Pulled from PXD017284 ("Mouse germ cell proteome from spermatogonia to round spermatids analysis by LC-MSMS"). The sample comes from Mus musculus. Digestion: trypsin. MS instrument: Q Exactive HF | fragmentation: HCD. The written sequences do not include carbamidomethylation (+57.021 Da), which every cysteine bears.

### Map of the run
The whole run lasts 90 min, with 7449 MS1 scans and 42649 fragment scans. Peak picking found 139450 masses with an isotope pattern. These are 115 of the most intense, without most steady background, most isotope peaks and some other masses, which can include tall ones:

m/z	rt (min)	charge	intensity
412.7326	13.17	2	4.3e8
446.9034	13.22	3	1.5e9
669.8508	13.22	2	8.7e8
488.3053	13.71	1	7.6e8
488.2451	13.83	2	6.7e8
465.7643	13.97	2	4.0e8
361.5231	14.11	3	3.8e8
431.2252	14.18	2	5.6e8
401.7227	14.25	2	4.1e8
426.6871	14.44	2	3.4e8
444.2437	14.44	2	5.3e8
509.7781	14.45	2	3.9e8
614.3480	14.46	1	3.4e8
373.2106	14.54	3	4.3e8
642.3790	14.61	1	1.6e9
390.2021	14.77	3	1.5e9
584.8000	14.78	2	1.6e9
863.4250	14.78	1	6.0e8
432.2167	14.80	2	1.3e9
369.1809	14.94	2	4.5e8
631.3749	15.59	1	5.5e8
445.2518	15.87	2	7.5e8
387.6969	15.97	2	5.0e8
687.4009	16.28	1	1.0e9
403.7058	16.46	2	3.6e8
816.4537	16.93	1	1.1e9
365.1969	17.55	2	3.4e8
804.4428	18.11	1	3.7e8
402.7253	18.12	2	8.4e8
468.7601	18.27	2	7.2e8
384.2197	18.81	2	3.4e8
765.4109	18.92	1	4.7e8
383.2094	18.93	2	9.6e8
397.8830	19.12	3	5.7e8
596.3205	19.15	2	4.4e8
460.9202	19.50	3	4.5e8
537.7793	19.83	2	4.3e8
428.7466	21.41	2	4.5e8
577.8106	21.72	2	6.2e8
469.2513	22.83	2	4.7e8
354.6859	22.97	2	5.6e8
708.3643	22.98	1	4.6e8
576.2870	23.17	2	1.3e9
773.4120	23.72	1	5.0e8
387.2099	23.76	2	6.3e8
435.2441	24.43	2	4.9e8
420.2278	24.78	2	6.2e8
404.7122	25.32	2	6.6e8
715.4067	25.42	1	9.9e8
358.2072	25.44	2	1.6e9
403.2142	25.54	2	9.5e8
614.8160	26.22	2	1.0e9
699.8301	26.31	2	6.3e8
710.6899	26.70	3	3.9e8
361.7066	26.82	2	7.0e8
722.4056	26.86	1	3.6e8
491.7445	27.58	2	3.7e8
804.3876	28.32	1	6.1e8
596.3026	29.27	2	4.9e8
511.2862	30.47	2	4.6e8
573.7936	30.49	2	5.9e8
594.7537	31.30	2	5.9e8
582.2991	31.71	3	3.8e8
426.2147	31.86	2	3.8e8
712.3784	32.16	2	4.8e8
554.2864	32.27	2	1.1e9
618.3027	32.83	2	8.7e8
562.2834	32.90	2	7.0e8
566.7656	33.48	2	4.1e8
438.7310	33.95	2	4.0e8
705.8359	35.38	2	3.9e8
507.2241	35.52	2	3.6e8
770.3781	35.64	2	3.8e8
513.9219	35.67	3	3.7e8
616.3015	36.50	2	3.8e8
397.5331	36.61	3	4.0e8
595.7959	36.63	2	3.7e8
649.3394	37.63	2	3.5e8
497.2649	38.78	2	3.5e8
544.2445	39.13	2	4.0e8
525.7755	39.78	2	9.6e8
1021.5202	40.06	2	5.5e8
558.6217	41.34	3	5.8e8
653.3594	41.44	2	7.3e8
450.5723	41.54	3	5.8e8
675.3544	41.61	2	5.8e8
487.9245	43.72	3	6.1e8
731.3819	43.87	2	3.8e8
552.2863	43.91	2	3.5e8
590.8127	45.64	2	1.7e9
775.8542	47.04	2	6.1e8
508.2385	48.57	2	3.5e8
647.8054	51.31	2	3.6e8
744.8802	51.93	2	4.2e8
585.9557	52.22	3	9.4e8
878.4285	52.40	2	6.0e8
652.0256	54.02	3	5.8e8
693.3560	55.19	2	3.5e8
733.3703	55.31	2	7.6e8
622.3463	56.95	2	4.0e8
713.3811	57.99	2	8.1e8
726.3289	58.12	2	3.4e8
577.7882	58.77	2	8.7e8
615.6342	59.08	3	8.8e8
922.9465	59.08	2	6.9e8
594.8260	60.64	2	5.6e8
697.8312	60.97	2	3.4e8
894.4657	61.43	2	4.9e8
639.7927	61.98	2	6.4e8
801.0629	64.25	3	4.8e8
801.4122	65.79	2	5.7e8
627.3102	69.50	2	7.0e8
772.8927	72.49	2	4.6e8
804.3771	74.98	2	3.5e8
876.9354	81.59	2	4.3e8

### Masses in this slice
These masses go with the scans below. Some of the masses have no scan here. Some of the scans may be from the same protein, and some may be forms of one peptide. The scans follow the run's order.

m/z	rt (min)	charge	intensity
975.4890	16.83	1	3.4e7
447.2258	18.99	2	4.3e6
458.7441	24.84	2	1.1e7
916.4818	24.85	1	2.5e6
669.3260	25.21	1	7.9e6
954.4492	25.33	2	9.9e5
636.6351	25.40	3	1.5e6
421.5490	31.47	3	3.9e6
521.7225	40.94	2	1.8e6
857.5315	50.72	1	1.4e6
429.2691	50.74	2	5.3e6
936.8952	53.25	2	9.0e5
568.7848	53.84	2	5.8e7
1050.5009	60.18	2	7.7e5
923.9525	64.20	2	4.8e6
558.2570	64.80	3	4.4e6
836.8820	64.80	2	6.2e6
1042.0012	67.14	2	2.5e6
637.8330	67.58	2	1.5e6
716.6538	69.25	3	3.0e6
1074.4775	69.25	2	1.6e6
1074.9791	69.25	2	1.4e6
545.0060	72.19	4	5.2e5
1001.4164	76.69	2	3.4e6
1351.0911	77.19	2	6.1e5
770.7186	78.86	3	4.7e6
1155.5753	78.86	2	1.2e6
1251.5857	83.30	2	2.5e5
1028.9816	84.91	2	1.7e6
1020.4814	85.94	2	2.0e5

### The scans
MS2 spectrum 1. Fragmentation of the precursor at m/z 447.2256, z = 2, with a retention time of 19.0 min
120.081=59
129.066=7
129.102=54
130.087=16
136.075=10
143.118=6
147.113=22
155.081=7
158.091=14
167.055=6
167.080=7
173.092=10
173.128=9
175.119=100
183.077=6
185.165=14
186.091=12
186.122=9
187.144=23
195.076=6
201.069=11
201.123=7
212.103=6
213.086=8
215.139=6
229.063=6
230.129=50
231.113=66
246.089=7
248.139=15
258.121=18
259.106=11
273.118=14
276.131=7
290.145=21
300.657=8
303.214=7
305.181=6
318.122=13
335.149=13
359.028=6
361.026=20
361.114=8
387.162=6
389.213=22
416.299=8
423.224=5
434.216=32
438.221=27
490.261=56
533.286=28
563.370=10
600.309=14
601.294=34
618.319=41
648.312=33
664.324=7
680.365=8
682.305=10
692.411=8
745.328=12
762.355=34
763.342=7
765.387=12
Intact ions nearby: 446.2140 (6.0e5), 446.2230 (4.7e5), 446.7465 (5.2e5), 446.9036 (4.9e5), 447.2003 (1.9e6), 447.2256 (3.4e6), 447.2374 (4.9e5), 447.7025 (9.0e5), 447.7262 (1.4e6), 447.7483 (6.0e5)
Matches:
#1 QFQTVDR (confidence 99%)
From: Dynein axonemal heavy chain 12 (Dnah12, Q3V0Q1)
Peaks accounted for: 120.081 = Imm-F; 158.091 = y1-NH3; 173.128 = int. TV-CO; 175.119 = y1; 201.123 = int. TV; 248.139 = a2; 258.121 = b2-H2O; 259.106 = b2-NH3; 273.118 = y2-NH3; 276.131 = b2; 290.145 = y2; 300.657 = y5-H2O 2+; 387.162 = b3-NH3; 389.213 = y3; 438.221 = prec-H2O 2+; 490.261 = y4; 600.309 = y5-H2O; 601.294 = y5-NH3; 618.319 = y5; 765.387 = y6
Probably mixed in: MNDVVCR, 2+, precursor 447.20. Ions: 246.089 = b2; 335.149 = y2; 361.114 = b3; 434.216 = y3; 533.286 = y4; 648.312 = y5; 762.355 = y6

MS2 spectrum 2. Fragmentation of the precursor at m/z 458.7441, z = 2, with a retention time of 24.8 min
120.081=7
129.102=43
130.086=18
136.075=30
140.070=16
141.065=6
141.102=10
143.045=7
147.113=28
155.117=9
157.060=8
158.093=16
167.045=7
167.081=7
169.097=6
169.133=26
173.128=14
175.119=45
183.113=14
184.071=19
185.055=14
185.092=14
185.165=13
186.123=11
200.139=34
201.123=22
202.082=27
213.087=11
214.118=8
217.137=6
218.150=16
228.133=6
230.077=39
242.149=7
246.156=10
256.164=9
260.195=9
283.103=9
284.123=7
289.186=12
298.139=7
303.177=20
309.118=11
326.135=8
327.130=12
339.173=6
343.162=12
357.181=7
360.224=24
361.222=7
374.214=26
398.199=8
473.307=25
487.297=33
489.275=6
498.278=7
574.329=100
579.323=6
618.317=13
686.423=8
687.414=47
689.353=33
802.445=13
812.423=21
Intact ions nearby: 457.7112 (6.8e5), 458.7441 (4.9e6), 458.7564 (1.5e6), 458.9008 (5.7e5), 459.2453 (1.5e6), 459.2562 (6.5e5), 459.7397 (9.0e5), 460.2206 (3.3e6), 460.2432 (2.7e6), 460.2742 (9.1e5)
Matches:
#1 NDLSIQAR (confidence 99%)
From: Dynein axonemal heavy chain 12 (Dnah12, Q3V0Q1)
Peaks accounted for: 158.093 = y1-NH3; 175.119 = y1; 202.082 = a2; 230.077 = b2; 246.156 = y2; 326.135 = b3-NH3; 343.162 = b3; 374.214 = y3; 487.297 = y4; 574.329 = y5; 687.414 = y6; 802.445 = y7
Probably mixed in: ETNVLAAAK, 2+, precursor 458.76. Ions: 147.113 = y1; 218.150 = y2; 289.186 = y3; 360.224 = y4; 473.307 = y5; 686.423 = y7

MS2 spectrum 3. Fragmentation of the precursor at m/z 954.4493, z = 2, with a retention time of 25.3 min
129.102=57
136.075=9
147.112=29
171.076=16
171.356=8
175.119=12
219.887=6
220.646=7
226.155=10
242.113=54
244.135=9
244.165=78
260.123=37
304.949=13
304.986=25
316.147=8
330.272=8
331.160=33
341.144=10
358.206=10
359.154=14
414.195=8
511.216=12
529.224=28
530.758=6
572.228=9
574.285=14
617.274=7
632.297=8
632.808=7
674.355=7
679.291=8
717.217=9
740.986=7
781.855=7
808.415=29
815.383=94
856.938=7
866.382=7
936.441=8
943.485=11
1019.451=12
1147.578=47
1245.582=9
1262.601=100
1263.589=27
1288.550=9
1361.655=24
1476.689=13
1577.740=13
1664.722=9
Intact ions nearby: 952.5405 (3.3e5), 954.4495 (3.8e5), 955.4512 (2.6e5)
Matches:
#1 STAATDVN(+0.98)GFKPSGSENPK (confidence 99%)
From: OTU domain-containing protein 4 (Otud4, B2RRE7)
Peaks accounted for: 129.102 = y1-H2O; 147.112 = y1; 171.076 = b2-H2O; 226.155 = y2-H2O; 242.113 = b3-H2O; 244.165 = y2; 260.123 = b3; 316.147 = int. TDV; 331.160 = b4; 341.144 = int. ENP; 358.206 = y3; 359.154 = int. AATD; 414.195 = b5-H2O; 529.224 = b6-H2O; 572.228 = int. PSGSEN; 574.285 = y5; 815.383 = y8; 943.485 = y9; 1147.578 = y11; 1245.582 = y12-NH3; 1262.601 = y12; 1361.655 = y13; 1476.689 = y14; 1577.740 = y15; 1664.722 = b17

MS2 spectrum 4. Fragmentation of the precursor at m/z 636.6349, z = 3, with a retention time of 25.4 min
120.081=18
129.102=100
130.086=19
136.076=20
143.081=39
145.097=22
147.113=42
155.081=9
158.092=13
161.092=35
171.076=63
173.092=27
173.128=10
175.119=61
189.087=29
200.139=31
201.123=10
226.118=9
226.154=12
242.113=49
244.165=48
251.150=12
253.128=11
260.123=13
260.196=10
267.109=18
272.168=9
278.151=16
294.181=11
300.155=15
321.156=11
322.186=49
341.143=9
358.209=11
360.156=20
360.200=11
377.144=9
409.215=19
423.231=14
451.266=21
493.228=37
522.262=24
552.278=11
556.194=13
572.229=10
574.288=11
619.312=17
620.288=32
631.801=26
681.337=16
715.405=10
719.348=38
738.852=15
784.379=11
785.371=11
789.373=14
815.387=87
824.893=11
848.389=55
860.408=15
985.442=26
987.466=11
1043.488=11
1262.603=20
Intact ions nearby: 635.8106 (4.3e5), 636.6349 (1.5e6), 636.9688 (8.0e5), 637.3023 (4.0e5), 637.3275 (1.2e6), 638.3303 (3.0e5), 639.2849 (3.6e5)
The same neutral mass as scan 3, at another charge and at about the same time. Shared peaks include that scan's b3, y1, y2, y3, y5, y8 and y12.
Matches:
#1 STAATDVN(+0.98)GFKPSGSENPK (confidence 95%)
From: OTU domain-containing protein 4 (Otud4, B2RRE7)
Peaks accounted for: 120.081 = Imm-F; 129.102 = y1-H2O; 130.086 = y1-NH3; 147.113 = y1; 161.092 = a2; 171.076 = b2-H2O; 189.087 = b2; 226.154 = y2-H2O; 242.113 = b3-H2O; 244.165 = y2; 260.123 = b3; 341.143 = int. ENP; 358.209 = y3; 572.229 = int. PSGSEN; 574.288 = y5; 631.801 = y12 2+; 681.337 = y13 2+; 738.852 = y14 2+; 789.373 = y15 2+; 815.387 = y8; 824.893 = y16 2+; 860.408 = y17 2+; 1262.603 = y12

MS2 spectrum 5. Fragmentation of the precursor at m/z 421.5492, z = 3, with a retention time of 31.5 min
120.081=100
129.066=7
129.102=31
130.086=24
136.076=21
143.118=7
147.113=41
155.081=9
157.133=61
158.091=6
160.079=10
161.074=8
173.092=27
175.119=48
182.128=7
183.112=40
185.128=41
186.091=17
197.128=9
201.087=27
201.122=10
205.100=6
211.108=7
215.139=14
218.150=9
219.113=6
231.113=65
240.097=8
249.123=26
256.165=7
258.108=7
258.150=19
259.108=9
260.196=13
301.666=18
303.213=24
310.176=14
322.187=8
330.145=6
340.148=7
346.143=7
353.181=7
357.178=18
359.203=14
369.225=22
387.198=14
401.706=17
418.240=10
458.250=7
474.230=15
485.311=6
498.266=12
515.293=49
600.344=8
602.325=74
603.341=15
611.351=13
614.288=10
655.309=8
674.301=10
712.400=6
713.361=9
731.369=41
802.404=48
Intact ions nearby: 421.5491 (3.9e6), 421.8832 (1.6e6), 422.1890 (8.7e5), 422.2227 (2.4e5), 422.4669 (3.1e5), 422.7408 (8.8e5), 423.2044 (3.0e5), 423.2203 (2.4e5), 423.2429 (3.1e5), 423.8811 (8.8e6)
Matches:
#1 EFALAESPDRK (confidence 99%)
From: Dynein axonemal heavy chain 12 (Dnah12, Q3V0Q1)
Peaks accounted for: 120.081 = Imm-F; 129.102 = y1-H2O; 130.086 = y1-NH3; 147.113 = y1; 157.133 = int. AL-CO; 173.092 = int. AE-CO; 185.128 = int. AL; 201.087 = int. AE; 219.113 = int. FA; 249.123 = a2; 256.165 = int. ALA; 258.150 = y4 2+; 259.108 = b2-H2O; 301.666 = y5 2+; 303.213 = y2; 330.145 = b3-H2O; 357.178 = y6-H2O 2+; 401.706 = y7 2+; 418.240 = y3; 458.250 = y8 2+; 498.266 = y4-NH3; 515.293 = y4; 602.325 = y5; 713.361 = y6-H2O; 731.369 = y6; 802.404 = y7

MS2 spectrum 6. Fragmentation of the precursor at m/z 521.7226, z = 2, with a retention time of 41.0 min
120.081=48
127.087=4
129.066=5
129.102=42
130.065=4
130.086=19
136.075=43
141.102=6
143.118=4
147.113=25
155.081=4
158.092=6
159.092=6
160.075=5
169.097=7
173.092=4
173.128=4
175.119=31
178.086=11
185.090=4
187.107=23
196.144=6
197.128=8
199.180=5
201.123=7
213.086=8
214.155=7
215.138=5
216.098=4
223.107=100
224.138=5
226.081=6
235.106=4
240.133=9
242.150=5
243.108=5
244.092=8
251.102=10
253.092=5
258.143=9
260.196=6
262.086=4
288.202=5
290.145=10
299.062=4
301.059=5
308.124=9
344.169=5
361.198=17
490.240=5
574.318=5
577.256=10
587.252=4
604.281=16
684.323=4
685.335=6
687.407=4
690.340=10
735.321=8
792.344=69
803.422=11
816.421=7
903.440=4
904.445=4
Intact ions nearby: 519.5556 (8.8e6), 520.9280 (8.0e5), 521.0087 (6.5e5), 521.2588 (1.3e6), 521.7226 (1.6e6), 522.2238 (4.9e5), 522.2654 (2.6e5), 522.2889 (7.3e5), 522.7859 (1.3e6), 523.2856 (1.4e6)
Matches:
#1 SYGMNEWR (confidence 99%)
From: Dynein axonemal heavy chain 12 (Dnah12, Q3V0Q1)
Peaks accounted for: 136.075 = Imm-Y; 158.092 = y1-NH3; 159.092 = Imm-W; 175.119 = y1; 216.098 = int. NE-CO; 223.107 = a2; 226.081 = int. NE-H2O; 244.092 = int. NE; 251.102 = b2; 308.124 = b3; 344.169 = y2-NH3; 361.198 = y2; 490.240 = y3; 587.252 = y4-NH3; 604.281 = y4; 735.321 = y5; 792.344 = y6

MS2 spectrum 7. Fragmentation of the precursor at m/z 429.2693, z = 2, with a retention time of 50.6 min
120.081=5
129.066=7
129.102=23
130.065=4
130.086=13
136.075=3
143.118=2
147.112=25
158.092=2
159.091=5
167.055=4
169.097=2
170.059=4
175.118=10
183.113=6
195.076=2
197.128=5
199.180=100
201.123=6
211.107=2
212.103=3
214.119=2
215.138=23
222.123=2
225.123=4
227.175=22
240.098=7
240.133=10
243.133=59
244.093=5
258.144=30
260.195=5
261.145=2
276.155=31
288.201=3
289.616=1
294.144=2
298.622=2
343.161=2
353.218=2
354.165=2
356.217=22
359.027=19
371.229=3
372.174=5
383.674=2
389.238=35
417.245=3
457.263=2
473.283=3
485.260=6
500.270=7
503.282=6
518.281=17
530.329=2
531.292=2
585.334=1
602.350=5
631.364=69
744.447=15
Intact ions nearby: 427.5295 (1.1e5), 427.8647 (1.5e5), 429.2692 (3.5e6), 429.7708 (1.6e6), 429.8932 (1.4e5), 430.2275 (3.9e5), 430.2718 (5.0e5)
Matches:
#1 LILEIEK (confidence 90%)
From: Dynein axonemal heavy chain 12 (Dnah12, Q3V0Q1) (or a close relative)
Peaks accounted for: 129.102 = y1-H2O; 130.086 = y1-NH3; 147.112 = y1; 199.180 = a2; 215.138 = int. LE-CO; 225.123 = int. LE-H2O; 227.175 = b2; 243.133 = int. LE; 258.144 = y2-H2O; 276.155 = y2; 354.165 = int. EIE-H2O; 356.217 = int. ILE; 371.229 = y3-H2O; 372.174 = int. EIE; 389.238 = y3; 485.260 = int. LEIE; 500.270 = y4-H2O; 518.281 = y4; 631.364 = y5; 744.447 = y6

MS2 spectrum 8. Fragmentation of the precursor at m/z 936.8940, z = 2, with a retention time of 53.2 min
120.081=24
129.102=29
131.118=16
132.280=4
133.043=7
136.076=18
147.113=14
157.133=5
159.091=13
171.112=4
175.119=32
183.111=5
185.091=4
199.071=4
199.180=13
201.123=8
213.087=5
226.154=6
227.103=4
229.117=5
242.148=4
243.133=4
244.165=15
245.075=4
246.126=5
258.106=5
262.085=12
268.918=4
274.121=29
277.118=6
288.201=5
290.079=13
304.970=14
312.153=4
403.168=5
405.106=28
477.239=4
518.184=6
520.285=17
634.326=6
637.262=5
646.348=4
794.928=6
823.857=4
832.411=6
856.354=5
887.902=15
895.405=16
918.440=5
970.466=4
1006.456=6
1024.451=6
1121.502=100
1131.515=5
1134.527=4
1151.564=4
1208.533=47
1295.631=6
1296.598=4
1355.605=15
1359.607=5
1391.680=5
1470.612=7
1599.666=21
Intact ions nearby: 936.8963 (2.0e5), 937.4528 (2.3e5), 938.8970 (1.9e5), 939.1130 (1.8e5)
Matches:
#1 ICEDFSPETCNPTFR (confidence 99%)
From: Dynein axonemal heavy chain 12 (Dnah12, Q3V0Q1)
Peaks accounted for: 120.081 = Imm-F; 133.043 = Imm-C(cam); 175.119 = y1; 185.091 = int. SP; 227.103 = int. PE; 245.075 = int. ED; 246.126 = a2; 262.085 = int. TC; 274.121 = b2; 290.079 = int. CE; 403.168 = b3; 405.106 = int. CED; 518.184 = b4; 520.285 = y4; 634.326 = y5; 895.405 = y7; 1024.451 = y8; 1121.502 = y9; 1208.533 = y10; 1355.605 = y11; 1470.612 = y12; 1599.666 = y13

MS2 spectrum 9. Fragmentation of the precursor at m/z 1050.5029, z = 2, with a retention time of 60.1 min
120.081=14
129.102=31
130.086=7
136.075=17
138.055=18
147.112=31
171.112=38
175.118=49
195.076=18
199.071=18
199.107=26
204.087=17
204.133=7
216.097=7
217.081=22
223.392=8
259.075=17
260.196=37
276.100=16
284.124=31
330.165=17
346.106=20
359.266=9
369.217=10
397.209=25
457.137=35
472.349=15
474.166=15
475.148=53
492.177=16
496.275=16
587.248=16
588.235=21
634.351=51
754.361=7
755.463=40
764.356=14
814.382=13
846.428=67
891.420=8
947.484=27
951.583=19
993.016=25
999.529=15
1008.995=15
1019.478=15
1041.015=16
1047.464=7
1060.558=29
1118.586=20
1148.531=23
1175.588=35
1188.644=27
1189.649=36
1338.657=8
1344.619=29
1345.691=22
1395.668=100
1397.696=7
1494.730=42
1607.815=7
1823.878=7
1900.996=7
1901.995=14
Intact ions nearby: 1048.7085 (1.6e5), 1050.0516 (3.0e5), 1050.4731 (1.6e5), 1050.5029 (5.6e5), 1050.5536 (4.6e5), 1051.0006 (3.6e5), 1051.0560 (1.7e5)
Matches:
#1 QM(+15.99)SEIVGYDLTPDSGTTLR as its M+1 isotope (confidence 99%)
From: Dynein axonemal heavy chain 12 (Dnah12, Q3V0Q1)
Peaks accounted for: 136.075 = Imm-Y; 171.112 = int. TP-CO; 175.118 = y1; 199.071 = int. SE-H2O; 199.107 = int. TP; 217.081 = int. SE; 259.075 = b2-NH3; 276.100 = b2; 330.165 = int. SEI; 346.106 = b3-NH3; 474.166 = b4-H2O; 475.148 = b4-NH3; 492.177 = b4; 587.248 = b5-H2O; 588.235 = b5-NH3; 634.351 = y6; 846.428 = y8; 947.484 = y9; 1060.558 = y10; 1175.588 = y11; 1338.657 = y12; 1395.668 = y13; 1494.730 = y14; 1607.815 = y15; 1823.878 = y17

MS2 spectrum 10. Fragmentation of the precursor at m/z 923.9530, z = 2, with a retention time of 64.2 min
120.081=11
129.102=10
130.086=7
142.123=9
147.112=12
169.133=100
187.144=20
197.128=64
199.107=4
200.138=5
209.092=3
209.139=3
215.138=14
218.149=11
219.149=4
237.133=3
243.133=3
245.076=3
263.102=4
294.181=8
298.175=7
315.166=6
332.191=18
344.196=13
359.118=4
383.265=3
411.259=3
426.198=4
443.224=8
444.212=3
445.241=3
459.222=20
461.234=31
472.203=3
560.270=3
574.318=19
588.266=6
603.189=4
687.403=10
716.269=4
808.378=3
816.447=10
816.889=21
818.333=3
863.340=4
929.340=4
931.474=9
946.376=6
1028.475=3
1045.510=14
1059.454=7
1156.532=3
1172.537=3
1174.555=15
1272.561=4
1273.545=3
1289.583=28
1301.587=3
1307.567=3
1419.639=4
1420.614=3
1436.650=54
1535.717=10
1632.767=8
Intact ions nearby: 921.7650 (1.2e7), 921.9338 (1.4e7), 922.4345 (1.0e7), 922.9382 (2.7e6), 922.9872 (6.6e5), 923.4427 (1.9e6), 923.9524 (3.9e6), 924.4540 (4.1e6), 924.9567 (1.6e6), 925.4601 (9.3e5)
Matches:
#1 ITPVFDENDELIENAK (confidence 99%)
From: Dynein axonemal heavy chain 12 (Dnah12, Q3V0Q1)
Peaks accounted for: 120.081 = Imm-F; 129.102 = y1-H2O; 130.086 = y1-NH3; 147.112 = y1; 187.144 = a2; 197.128 = b2-H2O; 199.107 = int. TP; 200.138 = y2-H2O; 215.138 = b2; 218.149 = y2; 243.133 = int. EL; 245.076 = int. DE; 263.102 = int. FD; 294.181 = b3-H2O; 298.175 = int. TPV; 315.166 = y3-NH3; 332.191 = y3; 344.196 = int. PVF; 359.118 = int. DEN; 383.265 = a4; 411.259 = b4; 443.224 = y4-H2O; 444.212 = y4-NH3; 445.241 = int. TPVF; 459.222 = int. PVFD; 461.234 = y4; 472.203 = int. NDEL; 574.318 = y5; 588.266 = int. PVFDE; 687.403 = y6; 808.378 = y14-NH3 2+; 816.447 = y7; 816.889 = y14 2+; 931.474 = y8; 1045.510 = y9; 1174.555 = y10; 1272.561 = y11-NH3; 1289.583 = y11; 1436.650 = y12; 1535.717 = y13; 1632.767 = y14

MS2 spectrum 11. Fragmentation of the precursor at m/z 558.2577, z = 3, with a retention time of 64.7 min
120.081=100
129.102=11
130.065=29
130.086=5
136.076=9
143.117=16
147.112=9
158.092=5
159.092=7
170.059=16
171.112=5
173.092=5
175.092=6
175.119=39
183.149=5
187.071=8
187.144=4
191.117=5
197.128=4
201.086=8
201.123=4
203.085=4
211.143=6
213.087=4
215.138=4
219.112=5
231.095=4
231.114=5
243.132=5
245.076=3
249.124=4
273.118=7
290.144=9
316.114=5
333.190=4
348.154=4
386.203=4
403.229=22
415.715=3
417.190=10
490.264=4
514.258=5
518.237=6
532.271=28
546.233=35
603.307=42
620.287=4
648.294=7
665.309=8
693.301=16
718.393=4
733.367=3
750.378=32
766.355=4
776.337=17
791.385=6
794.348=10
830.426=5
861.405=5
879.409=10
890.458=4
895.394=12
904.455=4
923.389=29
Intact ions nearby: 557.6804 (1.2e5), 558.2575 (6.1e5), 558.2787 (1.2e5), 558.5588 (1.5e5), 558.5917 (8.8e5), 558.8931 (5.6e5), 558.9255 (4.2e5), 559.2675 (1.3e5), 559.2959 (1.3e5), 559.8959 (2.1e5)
Matches:
#1 RMEEFTEFAELDR (confidence 99%)
From: Dynein axonemal heavy chain 12 (Dnah12, Q3V0Q1)
Peaks accounted for: 120.081 = Imm-F; 158.092 = y1-NH3; 173.092 = int. AE-CO; 175.119 = y1; 191.117 = int. FA-CO; 201.086 = int. AE; 213.087 = int. TE-H2O; 215.138 = int. EL-CO; 219.112 = int. FA; 231.095 = int. TE; 231.114 = int. FT-H2O; 243.132 = int. EL; 249.124 = int. FT; 273.118 = y2-NH3; 290.144 = y2; 348.154 = int. EFA; 386.203 = y3-NH3; 403.229 = y3; 417.190 = b3; 514.258 = y4-H2O; 518.237 = a4; 532.271 = y4; 546.233 = b4; 603.307 = y5; 665.309 = a5; 693.301 = b5; 750.378 = y6; 766.355 = a6; 776.337 = b6-H2O; 794.348 = b6; 861.405 = y7-H2O; 895.394 = a7; 923.389 = b7

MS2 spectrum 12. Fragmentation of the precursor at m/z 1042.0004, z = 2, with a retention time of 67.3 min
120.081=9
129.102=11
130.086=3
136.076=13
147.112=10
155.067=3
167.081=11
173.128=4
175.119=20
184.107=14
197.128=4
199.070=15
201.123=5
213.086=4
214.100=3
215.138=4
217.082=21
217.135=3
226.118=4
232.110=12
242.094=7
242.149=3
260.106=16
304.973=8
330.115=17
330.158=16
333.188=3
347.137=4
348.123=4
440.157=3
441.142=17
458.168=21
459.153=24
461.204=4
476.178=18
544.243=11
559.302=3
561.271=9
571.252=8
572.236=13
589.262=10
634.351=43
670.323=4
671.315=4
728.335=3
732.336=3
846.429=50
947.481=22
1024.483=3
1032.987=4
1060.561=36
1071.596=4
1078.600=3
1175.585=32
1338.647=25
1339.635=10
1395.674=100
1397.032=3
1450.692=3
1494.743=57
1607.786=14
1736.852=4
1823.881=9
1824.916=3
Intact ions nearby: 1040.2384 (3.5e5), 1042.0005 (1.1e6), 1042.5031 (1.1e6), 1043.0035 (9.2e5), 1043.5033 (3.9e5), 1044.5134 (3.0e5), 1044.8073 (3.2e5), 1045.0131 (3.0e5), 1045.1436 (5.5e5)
Matches:
#1 QMSEIVGYDLTPDSGTTLR (confidence 99%)
From: Dynein axonemal heavy chain 12 (Dnah12, Q3V0Q1)
Peaks accounted for: 136.076 = Imm-Y; 175.119 = y1; 197.128 = int. LT-H2O; 199.070 = int. SE-H2O; 213.086 = int. PD; 215.138 = int. LT; 217.082 = int. SE; 232.110 = a2; 242.094 = b2-H2O; 260.106 = b2; 330.115 = b3-NH3; 347.137 = b3; 348.123 = int. MSE; 458.168 = b4-H2O; 459.153 = b4-NH3; 461.204 = int. MSEI; 476.178 = b4; 561.271 = a5; 571.252 = b5-H2O; 572.236 = b5-NH3; 589.262 = b5; 634.351 = y6; 670.323 = b6-H2O; 671.315 = b6-NH3; 728.335 = b7-NH3; 846.429 = y8; 947.481 = y9; 1032.987 = prec-H2O 2+; 1060.561 = y10; 1175.585 = y11; 1338.647 = y12; 1395.674 = y13; 1494.743 = y14; 1736.852 = y16; 1823.881 = y17

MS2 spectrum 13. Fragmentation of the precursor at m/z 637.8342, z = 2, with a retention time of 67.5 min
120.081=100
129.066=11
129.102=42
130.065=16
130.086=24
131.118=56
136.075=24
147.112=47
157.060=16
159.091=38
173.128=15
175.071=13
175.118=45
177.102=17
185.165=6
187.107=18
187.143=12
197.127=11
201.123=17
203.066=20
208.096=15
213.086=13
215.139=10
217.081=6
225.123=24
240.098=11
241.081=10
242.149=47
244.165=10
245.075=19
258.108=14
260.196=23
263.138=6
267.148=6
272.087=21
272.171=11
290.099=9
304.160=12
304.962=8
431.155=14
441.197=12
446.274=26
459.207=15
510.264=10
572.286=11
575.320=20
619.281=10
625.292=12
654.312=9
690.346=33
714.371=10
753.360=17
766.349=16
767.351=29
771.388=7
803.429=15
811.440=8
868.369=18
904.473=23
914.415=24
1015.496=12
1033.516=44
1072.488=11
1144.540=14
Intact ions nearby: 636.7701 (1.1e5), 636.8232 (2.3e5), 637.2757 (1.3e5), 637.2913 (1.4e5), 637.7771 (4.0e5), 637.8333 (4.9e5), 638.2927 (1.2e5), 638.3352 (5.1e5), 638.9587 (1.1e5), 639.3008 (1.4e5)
Matches:
#1 IQETIDEWLK (confidence 99%)
From: Dynein axonemal heavy chain 12 (Dnah12, Q3V0Q1)
Peaks accounted for: 129.102 = y1-H2O; 130.086 = y1-NH3; 147.112 = y1; 159.091 = Imm-W; 225.123 = b2-NH3; 242.149 = b2; 260.196 = y2; 431.155 = int. DEW; 446.274 = y3; 459.207 = int. ETID; 572.286 = y9-H2O 2+; 575.320 = y4; 690.346 = y5; 803.429 = y6; 904.473 = y7; 1015.496 = y8-H2O; 1033.516 = y8; 1144.540 = y9-NH3

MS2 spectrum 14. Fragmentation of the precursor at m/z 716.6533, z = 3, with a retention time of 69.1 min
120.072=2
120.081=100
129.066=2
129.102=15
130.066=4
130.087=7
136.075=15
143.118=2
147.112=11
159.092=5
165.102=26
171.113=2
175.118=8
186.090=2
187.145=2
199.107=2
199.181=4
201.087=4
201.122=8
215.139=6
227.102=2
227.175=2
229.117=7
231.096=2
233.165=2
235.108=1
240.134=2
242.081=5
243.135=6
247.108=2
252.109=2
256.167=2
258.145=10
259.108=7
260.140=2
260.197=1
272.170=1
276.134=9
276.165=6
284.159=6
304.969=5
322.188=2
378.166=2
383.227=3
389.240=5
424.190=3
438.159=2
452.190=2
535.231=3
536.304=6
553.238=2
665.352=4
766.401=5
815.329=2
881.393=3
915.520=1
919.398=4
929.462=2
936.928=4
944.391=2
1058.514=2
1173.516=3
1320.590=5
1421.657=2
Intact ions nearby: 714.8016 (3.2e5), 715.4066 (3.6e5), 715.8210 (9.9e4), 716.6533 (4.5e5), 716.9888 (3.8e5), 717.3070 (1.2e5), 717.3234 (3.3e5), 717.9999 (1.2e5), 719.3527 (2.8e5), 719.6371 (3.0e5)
Matches:
#1 FQAENHTFDEYTEFIEK (confidence 99%)
From: Dynein axonemal heavy chain 12 (Dnah12, Q3V0Q1)
Peaks accounted for: 120.081 = Imm-F; 129.102 = y1-H2O; 130.066 = y2-NH3 2+; 130.087 = y1-NH3; 136.075 = Imm-Y; 147.112 = y1; 201.087 = int. AE; 215.139 = int. IE-CO; 231.096 = int. TE; 243.135 = int. IE; 252.109 = int. NH; 258.145 = y2-H2O; 259.108 = b2-NH3; 260.140 = y4-NH3 2+; 276.134 = b2; 378.166 = int. TEF; 389.240 = y3; 452.190 = int. AENH; 536.304 = y4; 665.352 = y5; 766.401 = y6; 929.462 = y7; 936.928 = y15 2+; 1058.514 = y8; 1173.516 = y9; 1320.590 = y10; 1421.657 = y11

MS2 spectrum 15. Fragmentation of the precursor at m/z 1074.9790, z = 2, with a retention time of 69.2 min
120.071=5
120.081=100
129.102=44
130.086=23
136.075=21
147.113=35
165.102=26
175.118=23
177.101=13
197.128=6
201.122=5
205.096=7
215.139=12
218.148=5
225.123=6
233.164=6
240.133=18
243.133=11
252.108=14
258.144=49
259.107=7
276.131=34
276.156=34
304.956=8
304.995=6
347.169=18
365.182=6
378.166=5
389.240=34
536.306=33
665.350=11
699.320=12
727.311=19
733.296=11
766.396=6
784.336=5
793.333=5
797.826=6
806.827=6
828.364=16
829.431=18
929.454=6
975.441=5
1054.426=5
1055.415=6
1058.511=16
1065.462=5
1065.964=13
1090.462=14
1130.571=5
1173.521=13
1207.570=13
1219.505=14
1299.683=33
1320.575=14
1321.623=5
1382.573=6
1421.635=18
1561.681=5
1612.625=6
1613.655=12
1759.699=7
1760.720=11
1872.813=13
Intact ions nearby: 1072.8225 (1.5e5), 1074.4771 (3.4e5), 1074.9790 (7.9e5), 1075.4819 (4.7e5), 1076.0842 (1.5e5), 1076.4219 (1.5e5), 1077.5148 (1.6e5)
Matches:
#1 FQAENHTFDEYTEFIEK as its M+1 isotope (confidence 99%)
From: Dynein axonemal heavy chain 12 (Dnah12, Q3V0Q1)
Peaks accounted for: 120.081 = Imm-F; 129.102 = y1-H2O; 130.086 = y1-NH3; 136.075 = Imm-Y; 147.113 = y1; 215.139 = int. IE-CO; 225.123 = int. IE-H2O; 243.133 = int. IE; 252.108 = int. NH; 258.144 = y2-H2O; 259.107 = b2-NH3; 276.131 = b2; 276.156 = y2; 347.169 = b3; 378.166 = int. TEF; 389.240 = y3; 536.306 = y4; 665.350 = y5; 699.320 = a6; 727.311 = b6; 733.296 = b12-H2O 2+; 766.396 = y6; 797.826 = b13-H2O 2+; 806.827 = b13 2+; 828.364 = b7; 929.454 = y7; 975.441 = b8; 1058.511 = y8; 1065.462 = prec-H2O 2+; 1065.964 = prec-NH3 2+; 1090.462 = b9; 1173.521 = y9; 1219.505 = b10; 1320.575 = y10; 1382.573 = b11; 1421.635 = y11; 1612.625 = b13; 1759.699 = b14; 1872.813 = b15

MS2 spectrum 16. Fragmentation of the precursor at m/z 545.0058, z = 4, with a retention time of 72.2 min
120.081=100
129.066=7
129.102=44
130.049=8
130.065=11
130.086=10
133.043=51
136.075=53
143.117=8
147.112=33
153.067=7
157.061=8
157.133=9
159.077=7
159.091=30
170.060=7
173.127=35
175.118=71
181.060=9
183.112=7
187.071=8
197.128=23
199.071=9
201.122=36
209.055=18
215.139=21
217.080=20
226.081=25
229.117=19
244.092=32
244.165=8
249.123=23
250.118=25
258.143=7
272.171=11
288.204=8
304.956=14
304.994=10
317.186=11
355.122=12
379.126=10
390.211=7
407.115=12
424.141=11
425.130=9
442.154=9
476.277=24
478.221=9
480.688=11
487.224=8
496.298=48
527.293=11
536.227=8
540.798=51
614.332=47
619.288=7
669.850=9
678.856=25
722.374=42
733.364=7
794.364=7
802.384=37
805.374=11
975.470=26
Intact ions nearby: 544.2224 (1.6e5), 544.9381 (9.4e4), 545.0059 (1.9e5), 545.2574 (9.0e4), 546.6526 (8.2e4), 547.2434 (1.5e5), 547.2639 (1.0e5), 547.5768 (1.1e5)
Matches:
#1 ENESICSEFEAIRDHALR as its M+1 isotope (confidence 99%)
From: Dynein axonemal heavy chain 12 (Dnah12, Q3V0Q1)
Peaks accounted for: 120.081 = Imm-F; 133.043 = Imm-C(cam); 173.127 = int. SI-CO; 175.118 = y1; 183.112 = int. SI-H2O; 199.071 = int. ES-H2O; 201.122 = int. SI; 217.080 = int. ES; 226.081 = b2-H2O; 244.092 = b2; 288.204 = y2; 355.122 = b3-H2O; 442.154 = b4-H2O; 476.277 = y8 2+; 496.298 = y4; 540.798 = y9 2+; 614.332 = y10 2+; 669.850 = y11-H2O 2+; 678.856 = y11 2+; 722.374 = y12 2+; 802.384 = y13 2+

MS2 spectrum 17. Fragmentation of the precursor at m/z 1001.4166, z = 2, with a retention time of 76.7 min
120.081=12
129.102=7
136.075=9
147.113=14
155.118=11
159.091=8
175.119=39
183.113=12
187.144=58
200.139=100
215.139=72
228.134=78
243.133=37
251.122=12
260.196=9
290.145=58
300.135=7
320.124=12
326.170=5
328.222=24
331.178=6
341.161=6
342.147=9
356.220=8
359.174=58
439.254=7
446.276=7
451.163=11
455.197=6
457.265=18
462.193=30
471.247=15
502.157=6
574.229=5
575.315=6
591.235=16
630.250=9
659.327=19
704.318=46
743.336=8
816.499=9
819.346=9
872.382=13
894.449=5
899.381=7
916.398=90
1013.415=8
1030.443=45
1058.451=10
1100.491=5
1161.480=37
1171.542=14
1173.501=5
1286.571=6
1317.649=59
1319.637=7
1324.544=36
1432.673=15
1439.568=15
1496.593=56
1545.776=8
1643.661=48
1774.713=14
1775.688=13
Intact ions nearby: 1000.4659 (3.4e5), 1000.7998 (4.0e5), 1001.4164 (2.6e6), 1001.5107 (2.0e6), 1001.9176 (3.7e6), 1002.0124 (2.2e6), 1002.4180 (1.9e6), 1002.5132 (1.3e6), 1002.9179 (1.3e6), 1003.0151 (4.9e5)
Matches:
#1 NLMFGDYMNPDLEGDDR (confidence 99%)
From: Dynein axonemal heavy chain 12 (Dnah12, Q3V0Q1)
Peaks accounted for: 120.081 = Imm-F; 136.075 = Imm-Y; 175.119 = y1; 200.139 = a2; 228.134 = b2; 243.133 = int. LE; 290.145 = y2; 320.124 = int. FGD; 326.170 = int. PDL; 331.178 = a3; 341.161 = b3-H2O; 342.147 = b3-NH3; 359.174 = b3; 451.163 = int. MFGD; 462.193 = y4; 591.235 = y5; 704.318 = y6; 819.346 = y7; 916.398 = y8; 1013.415 = y9-NH3; 1030.443 = y9; 1161.480 = y10; 1324.544 = y11; 1439.568 = y12; 1496.593 = y13; 1643.661 = y14; 1774.713 = y15
Probably mixed in: TILELDPCEDKIEWIK, 2+, precursor 1001.51. Ions: 147.113 = y1; 215.139 = b2; 260.196 = y2; 328.222 = b3; 446.276 = y3; 457.265 = b4; 575.315 = y4; 816.499 = y6; 1317.649 = y10; 1432.673 = y11

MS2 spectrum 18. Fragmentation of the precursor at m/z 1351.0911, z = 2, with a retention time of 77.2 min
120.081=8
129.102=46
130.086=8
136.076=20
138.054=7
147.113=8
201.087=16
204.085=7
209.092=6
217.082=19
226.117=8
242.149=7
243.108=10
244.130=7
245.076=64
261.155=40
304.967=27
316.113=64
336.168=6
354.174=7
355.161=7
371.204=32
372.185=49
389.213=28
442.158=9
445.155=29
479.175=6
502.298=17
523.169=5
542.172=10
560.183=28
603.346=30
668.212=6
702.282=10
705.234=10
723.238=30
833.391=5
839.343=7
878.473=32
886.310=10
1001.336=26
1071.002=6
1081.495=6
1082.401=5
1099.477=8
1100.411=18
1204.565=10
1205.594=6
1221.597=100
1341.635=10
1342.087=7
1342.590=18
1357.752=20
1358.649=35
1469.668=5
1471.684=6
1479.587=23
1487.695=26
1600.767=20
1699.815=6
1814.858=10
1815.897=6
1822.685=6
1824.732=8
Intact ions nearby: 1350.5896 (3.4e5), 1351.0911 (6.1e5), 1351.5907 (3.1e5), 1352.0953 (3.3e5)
Matches:
#1 DEAEDYYDVIEHPMDFQTIQNK as its M+1 isotope (confidence 99%)
From: Tyrosine-protein kinase BAZ1B (Baz1b, Q9Z277)
Peaks accounted for: 120.081 = Imm-F; 129.102 = y1-H2O; 130.086 = y1-NH3; 136.076 = Imm-Y; 147.113 = y1; 201.087 = int. EA; 217.082 = a2; 242.149 = int. IQ; 243.108 = int. QN; 244.130 = y2-NH3; 245.076 = b2; 261.155 = y2; 316.113 = b3; 371.204 = y3-H2O; 372.185 = y3-NH3; 389.213 = y3; 442.158 = int. DYY; 445.155 = b4; 479.175 = int. AEDY; 502.298 = y4; 542.172 = b5-H2O; 560.183 = b5; 603.346 = y5; 705.234 = b6-H2O; 723.238 = b6; 878.473 = y7; 886.310 = b7; 1001.336 = b8; 1071.002 = y17 2+; 1082.401 = b9-H2O; 1100.411 = b9; 1204.565 = y10-NH3; 1221.597 = y10; 1341.635 = y11-NH3; 1342.087 = prec-NH3 2+; 1342.590 = prec-NH3 2+ 13C; 1358.649 = y11; 1469.668 = y12-H2O; 1479.587 = b12; 1487.695 = y12; 1600.767 = y13; 1814.858 = y15

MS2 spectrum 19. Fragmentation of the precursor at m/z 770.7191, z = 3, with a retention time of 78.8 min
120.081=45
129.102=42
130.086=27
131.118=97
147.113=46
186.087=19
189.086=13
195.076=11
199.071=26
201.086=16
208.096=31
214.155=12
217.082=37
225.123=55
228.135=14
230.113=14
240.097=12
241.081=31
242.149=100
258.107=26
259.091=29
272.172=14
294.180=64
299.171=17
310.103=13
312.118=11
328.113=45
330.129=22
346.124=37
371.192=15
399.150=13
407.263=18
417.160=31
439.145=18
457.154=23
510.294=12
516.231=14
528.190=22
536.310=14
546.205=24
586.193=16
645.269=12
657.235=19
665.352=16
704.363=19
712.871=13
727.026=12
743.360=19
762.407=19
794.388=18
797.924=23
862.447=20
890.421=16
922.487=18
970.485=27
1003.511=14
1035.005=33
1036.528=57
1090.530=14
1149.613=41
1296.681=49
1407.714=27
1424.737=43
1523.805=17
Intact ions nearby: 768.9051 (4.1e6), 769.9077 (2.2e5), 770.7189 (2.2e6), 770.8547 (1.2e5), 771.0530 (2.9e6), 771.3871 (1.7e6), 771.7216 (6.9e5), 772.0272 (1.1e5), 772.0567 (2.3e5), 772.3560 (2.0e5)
Matches:
#1 IQESEEAVQFINKEEELFK (confidence 99%)
From: Dynein axonemal heavy chain 12 (Dnah12, Q3V0Q1)
Peaks accounted for: 120.081 = Imm-F; 129.102 = y1-H2O; 130.086 = y1-NH3; 147.113 = y1; 189.086 = int. ES-CO; 199.071 = int. ES-H2O; 201.086 = int. EA; 214.155 = a2; 217.082 = int. ES; 225.123 = b2-NH3; 228.135 = int. VQ; 230.113 = int. QE-CO; 240.097 = int. QE-H2O; 241.081 = int. EE-H2O; 242.149 = b2; 258.107 = int. QE; 259.091 = int. EE; 294.180 = y2; 299.171 = int. AVQ; 312.118 = int. EEA-H2O; 328.113 = int. ESE-H2O; 330.129 = int. EEA; 346.124 = int. ESE; 371.192 = b3; 407.263 = y3; 417.160 = int. SEEA; 516.231 = int. KEEE; 536.310 = y4; 665.352 = y5; 704.363 = y11-NH3 2+; 712.871 = y11 2+; 762.407 = y12 2+; 794.388 = y6; 797.924 = y13 2+; 862.447 = y14 2+; 922.487 = y7; 970.485 = y16 2+; 1035.005 = y17 2+; 1036.528 = y8; 1090.530 = y18-NH3 2+; 1149.613 = y9; 1296.681 = y10; 1407.714 = y11-NH3; 1424.737 = y11; 1523.805 = y12

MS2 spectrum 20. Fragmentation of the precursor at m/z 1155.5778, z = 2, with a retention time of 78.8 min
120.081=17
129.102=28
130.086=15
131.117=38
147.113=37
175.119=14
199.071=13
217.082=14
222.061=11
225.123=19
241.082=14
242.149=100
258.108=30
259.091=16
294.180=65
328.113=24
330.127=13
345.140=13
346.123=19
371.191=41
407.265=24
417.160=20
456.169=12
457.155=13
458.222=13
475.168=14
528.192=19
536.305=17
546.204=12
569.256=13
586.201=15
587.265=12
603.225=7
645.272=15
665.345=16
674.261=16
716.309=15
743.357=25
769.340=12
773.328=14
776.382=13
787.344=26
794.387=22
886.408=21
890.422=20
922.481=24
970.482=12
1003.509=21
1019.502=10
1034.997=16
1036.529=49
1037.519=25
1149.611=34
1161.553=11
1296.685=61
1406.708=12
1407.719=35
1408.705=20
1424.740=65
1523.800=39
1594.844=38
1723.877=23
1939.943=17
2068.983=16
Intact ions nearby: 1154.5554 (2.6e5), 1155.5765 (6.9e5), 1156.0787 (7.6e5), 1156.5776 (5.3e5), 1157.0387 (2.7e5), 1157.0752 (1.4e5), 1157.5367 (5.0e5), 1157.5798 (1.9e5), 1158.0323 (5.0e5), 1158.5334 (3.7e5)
Same neutral mass as scan 19, in a different charge state and at about the same time. Shared peaks include scan 19's y7, y8, y9, y10, y11, y12, y16 2+ and y17 2+.
Matches:
#1 IQESEEAVQFINKEEELFK (confidence 99%)
From: Dynein axonemal heavy chain 12 (Dnah12, Q3V0Q1)
Peaks accounted for: 120.081 = Imm-F; 129.102 = y1-H2O; 130.086 = y1-NH3; 147.113 = y1; 199.071 = int. ES-H2O; 217.082 = int. ES; 225.123 = b2-NH3; 241.082 = int. EE-H2O; 242.149 = b2; 258.108 = int. QE; 259.091 = int. EE; 294.180 = y2; 328.113 = int. ESE-H2O; 330.127 = int. EEA; 345.140 = int. QES; 346.123 = int. ESE; 371.191 = b3; 407.265 = y3; 417.160 = int. SEEA; 458.222 = b4; 475.168 = int. ESEE; 536.305 = y4; 569.256 = b5-H2O; 587.265 = b5; 665.345 = y5; 716.309 = b6; 769.340 = b7-H2O; 776.382 = y6-H2O; 787.344 = b7; 794.387 = y6; 886.408 = b8; 922.481 = y7; 970.482 = y16 2+; 1019.502 = y8-NH3; 1034.997 = y17 2+; 1036.529 = y8; 1149.611 = y9; 1161.553 = b10; 1296.685 = y10; 1406.708 = y11-H2O; 1407.719 = y11-NH3; 1424.740 = y11; 1523.800 = y12; 1594.844 = y13; 1723.877 = y14; 1939.943 = y16; 2068.983 = y17

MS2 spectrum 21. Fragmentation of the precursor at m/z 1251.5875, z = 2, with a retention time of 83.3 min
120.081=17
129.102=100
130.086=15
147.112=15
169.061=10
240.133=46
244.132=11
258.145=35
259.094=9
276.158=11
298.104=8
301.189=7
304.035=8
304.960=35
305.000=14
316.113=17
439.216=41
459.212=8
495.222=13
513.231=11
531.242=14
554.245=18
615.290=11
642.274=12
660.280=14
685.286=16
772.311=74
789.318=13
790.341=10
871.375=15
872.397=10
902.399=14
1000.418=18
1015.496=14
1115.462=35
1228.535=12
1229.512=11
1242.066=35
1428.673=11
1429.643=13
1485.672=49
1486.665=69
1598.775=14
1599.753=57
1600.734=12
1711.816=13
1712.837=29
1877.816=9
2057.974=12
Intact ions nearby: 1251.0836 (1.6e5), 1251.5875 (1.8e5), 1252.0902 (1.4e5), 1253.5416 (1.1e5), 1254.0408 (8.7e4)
Matches:
#1 EGEKSEELLGSLIDEVSMDYEK as its M+2 isotope (confidence 99%)
From: Dynein axonemal heavy chain 12 (Dnah12, Q3V0Q1)
Peaks accounted for: 129.102 = y1-H2O; 130.086 = y1-NH3; 147.112 = y1; 169.061 = b2-H2O; 258.145 = y2-H2O; 276.158 = y2; 298.104 = b3-H2O; 316.113 = b3; 439.216 = y3; 513.231 = b5-H2O; 531.242 = b5; 554.245 = y4; 642.274 = b6-H2O; 660.280 = b6; 685.286 = y5; 772.311 = y6; 789.318 = b7; 871.375 = y7; 902.399 = b8; 1000.418 = y8; 1015.496 = b9; 1115.462 = y9; 1228.535 = y10; 1242.066 = prec-NH3 2+; 1428.673 = y12; 1485.672 = y13; 1486.665 = y13 13C; 1598.775 = y14; 1711.816 = y15

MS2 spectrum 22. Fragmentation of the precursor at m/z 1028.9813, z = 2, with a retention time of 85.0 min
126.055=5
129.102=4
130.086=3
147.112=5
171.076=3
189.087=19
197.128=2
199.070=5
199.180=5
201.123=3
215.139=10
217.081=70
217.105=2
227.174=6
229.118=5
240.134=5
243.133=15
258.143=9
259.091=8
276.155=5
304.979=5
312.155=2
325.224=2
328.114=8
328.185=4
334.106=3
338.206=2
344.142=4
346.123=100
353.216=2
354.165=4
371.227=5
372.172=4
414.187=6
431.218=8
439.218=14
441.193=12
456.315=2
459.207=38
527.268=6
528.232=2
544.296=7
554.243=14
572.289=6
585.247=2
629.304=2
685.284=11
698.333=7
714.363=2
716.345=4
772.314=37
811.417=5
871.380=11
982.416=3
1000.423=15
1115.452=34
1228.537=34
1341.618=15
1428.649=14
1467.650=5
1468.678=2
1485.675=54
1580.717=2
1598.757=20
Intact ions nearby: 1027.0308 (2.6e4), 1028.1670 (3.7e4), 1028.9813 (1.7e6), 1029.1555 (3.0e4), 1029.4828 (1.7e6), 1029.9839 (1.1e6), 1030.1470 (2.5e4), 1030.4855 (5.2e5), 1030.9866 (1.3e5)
Matches:
#1 SEELLGSLIDEVSMDYEK (confidence 99%)
From: Dynein axonemal heavy chain 12 (Dnah12, Q3V0Q1)
Peaks accounted for: 129.102 = y1-H2O; 130.086 = y1-NH3; 147.112 = y1; 189.087 = a2; 199.070 = b2-H2O; 199.180 = int. LL-CO; 201.123 = int. SL; 215.139 = int. EL-CO; 217.081 = b2; 227.174 = int. LL; 229.118 = int. ID; 243.133 = int. EL; 258.143 = y2-H2O; 259.091 = int. EE; 276.155 = y2; 328.114 = b3-H2O; 334.106 = int. SMD; 344.142 = int. DEV; 346.123 = b3; 371.227 = int. LLGS; 439.218 = y3; 441.193 = b4-H2O; 459.207 = b4; 544.296 = a5; 554.243 = y4; 572.289 = b5; 685.284 = y5; 698.333 = b7-H2O; 716.345 = b7; 772.314 = y6; 811.417 = b8-H2O; 871.380 = y7; 982.416 = y8-H2O; 1000.423 = y8; 1115.452 = y9; 1228.537 = y10; 1341.618 = y11; 1428.649 = y12; 1467.650 = y13-H2O; 1485.675 = y13; 1598.757 = y14

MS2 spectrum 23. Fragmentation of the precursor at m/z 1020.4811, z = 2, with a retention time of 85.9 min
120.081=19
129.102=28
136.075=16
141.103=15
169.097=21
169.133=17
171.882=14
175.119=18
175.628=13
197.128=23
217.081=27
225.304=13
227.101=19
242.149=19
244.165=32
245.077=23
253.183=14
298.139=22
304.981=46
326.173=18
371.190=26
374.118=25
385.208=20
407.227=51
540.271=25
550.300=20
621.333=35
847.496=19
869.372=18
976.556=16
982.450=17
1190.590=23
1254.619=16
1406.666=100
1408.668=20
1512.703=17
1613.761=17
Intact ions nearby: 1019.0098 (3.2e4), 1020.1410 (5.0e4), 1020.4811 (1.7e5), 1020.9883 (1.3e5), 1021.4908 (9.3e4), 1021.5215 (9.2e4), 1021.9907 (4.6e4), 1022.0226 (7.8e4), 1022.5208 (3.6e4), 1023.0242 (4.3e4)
Matches:
#1 VPETTEEM(+15.99)MELIAFVER (confidence 55%)
#2 VPETTEEMM(+15.99)ELIAFVER (confidence 45%)
The peaks do not settle the modification site.
From: Dynein axonemal heavy chain 12 (Dnah12, Q3V0Q1)
Fragments explained for the leading candidate: 120.081 = Imm-F; 169.133 = a2; 175.119 = y1; 197.128 = b2; 326.173 = b3; 550.300 = y4; 621.333 = y5; 847.496 = y7; 976.556 = y8; 1254.619 = y10; 1512.703 = y12; 1613.761 = y13

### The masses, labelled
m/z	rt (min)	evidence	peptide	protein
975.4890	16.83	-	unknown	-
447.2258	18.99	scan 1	QFQTVDR	Dnah12
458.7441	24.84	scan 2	NDLSIQAR	Dnah12
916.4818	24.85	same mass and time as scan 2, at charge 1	NDLSIQAR	Dnah12
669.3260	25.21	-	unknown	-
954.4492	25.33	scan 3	STAATDVN(+0.98)GFKPSGSENPK	Otud4
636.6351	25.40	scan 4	STAATDVN(+0.98)GFKPSGSENPK	Otud4
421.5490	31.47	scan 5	EFALAESPDRK	Dnah12
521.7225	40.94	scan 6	SYGMNEWR	Dnah12
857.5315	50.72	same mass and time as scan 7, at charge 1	LILEIEK	Dnah12 (or a close relative)
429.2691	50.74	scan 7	LILEIEK	Dnah12 (or a close relative)
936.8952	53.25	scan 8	ICEDFSPETCNPTFR	Dnah12
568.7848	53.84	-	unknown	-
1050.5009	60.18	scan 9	QM(+15.99)SEIVGYDLTPDSGTTLR as its M+1 isotope	Dnah12
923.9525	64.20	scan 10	ITPVFDENDELIENAK	Dnah12
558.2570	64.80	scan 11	RMEEFTEFAELDR	Dnah12
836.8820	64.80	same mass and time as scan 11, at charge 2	RMEEFTEFAELDR	Dnah12
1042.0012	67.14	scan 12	QMSEIVGYDLTPDSGTTLR	Dnah12
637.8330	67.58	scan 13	IQETIDEWLK	Dnah12
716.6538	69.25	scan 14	FQAENHTFDEYTEFIEK	Dnah12
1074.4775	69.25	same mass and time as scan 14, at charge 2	FQAENHTFDEYTEFIEK	Dnah12
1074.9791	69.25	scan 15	FQAENHTFDEYTEFIEK as its M+1 isotope	Dnah12
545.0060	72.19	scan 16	ENESICSEFEAIRDHALR as its M+1 isotope	Dnah12
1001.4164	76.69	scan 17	NLMFGDYMNPDLEGDDR	Dnah12
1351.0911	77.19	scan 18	DEAEDYYDVIEHPMDFQTIQNK as its M+1 isotope	Baz1b
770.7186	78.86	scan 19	IQESEEAVQFINKEEELFK	Dnah12
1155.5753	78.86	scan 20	IQESEEAVQFINKEEELFK	Dnah12
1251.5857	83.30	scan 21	EGEKSEELLGSLIDEVSMDYEK as its M+2 isotope	Dnah12
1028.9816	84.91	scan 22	SEELLGSLIDEVSMDYEK	Dnah12
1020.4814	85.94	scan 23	VPETTEEM(+15.99)MELIAFVER (site uncertain)	Dnah12

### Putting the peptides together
- Scans 1, 2, 5, 6, 7, 8, 9, 10, 11, 12, 13, 14, 15, 16, 17, 19, 20, 21, 22 and 23: 17 peptides of Dynein axonemal heavy chain 12 (Dnah12, Q3V0Q1). These scans cover residues 129-150, 246-253, 433-449, 502-536, 583-598, 612-618, 622-634, 649-667, 779-797, 896-905, 932-938, 1600-1610, 2175-2191, 2280-2287 and 2563-2577 of its 3086 residues. 1 of the peptides could also come from a close relative.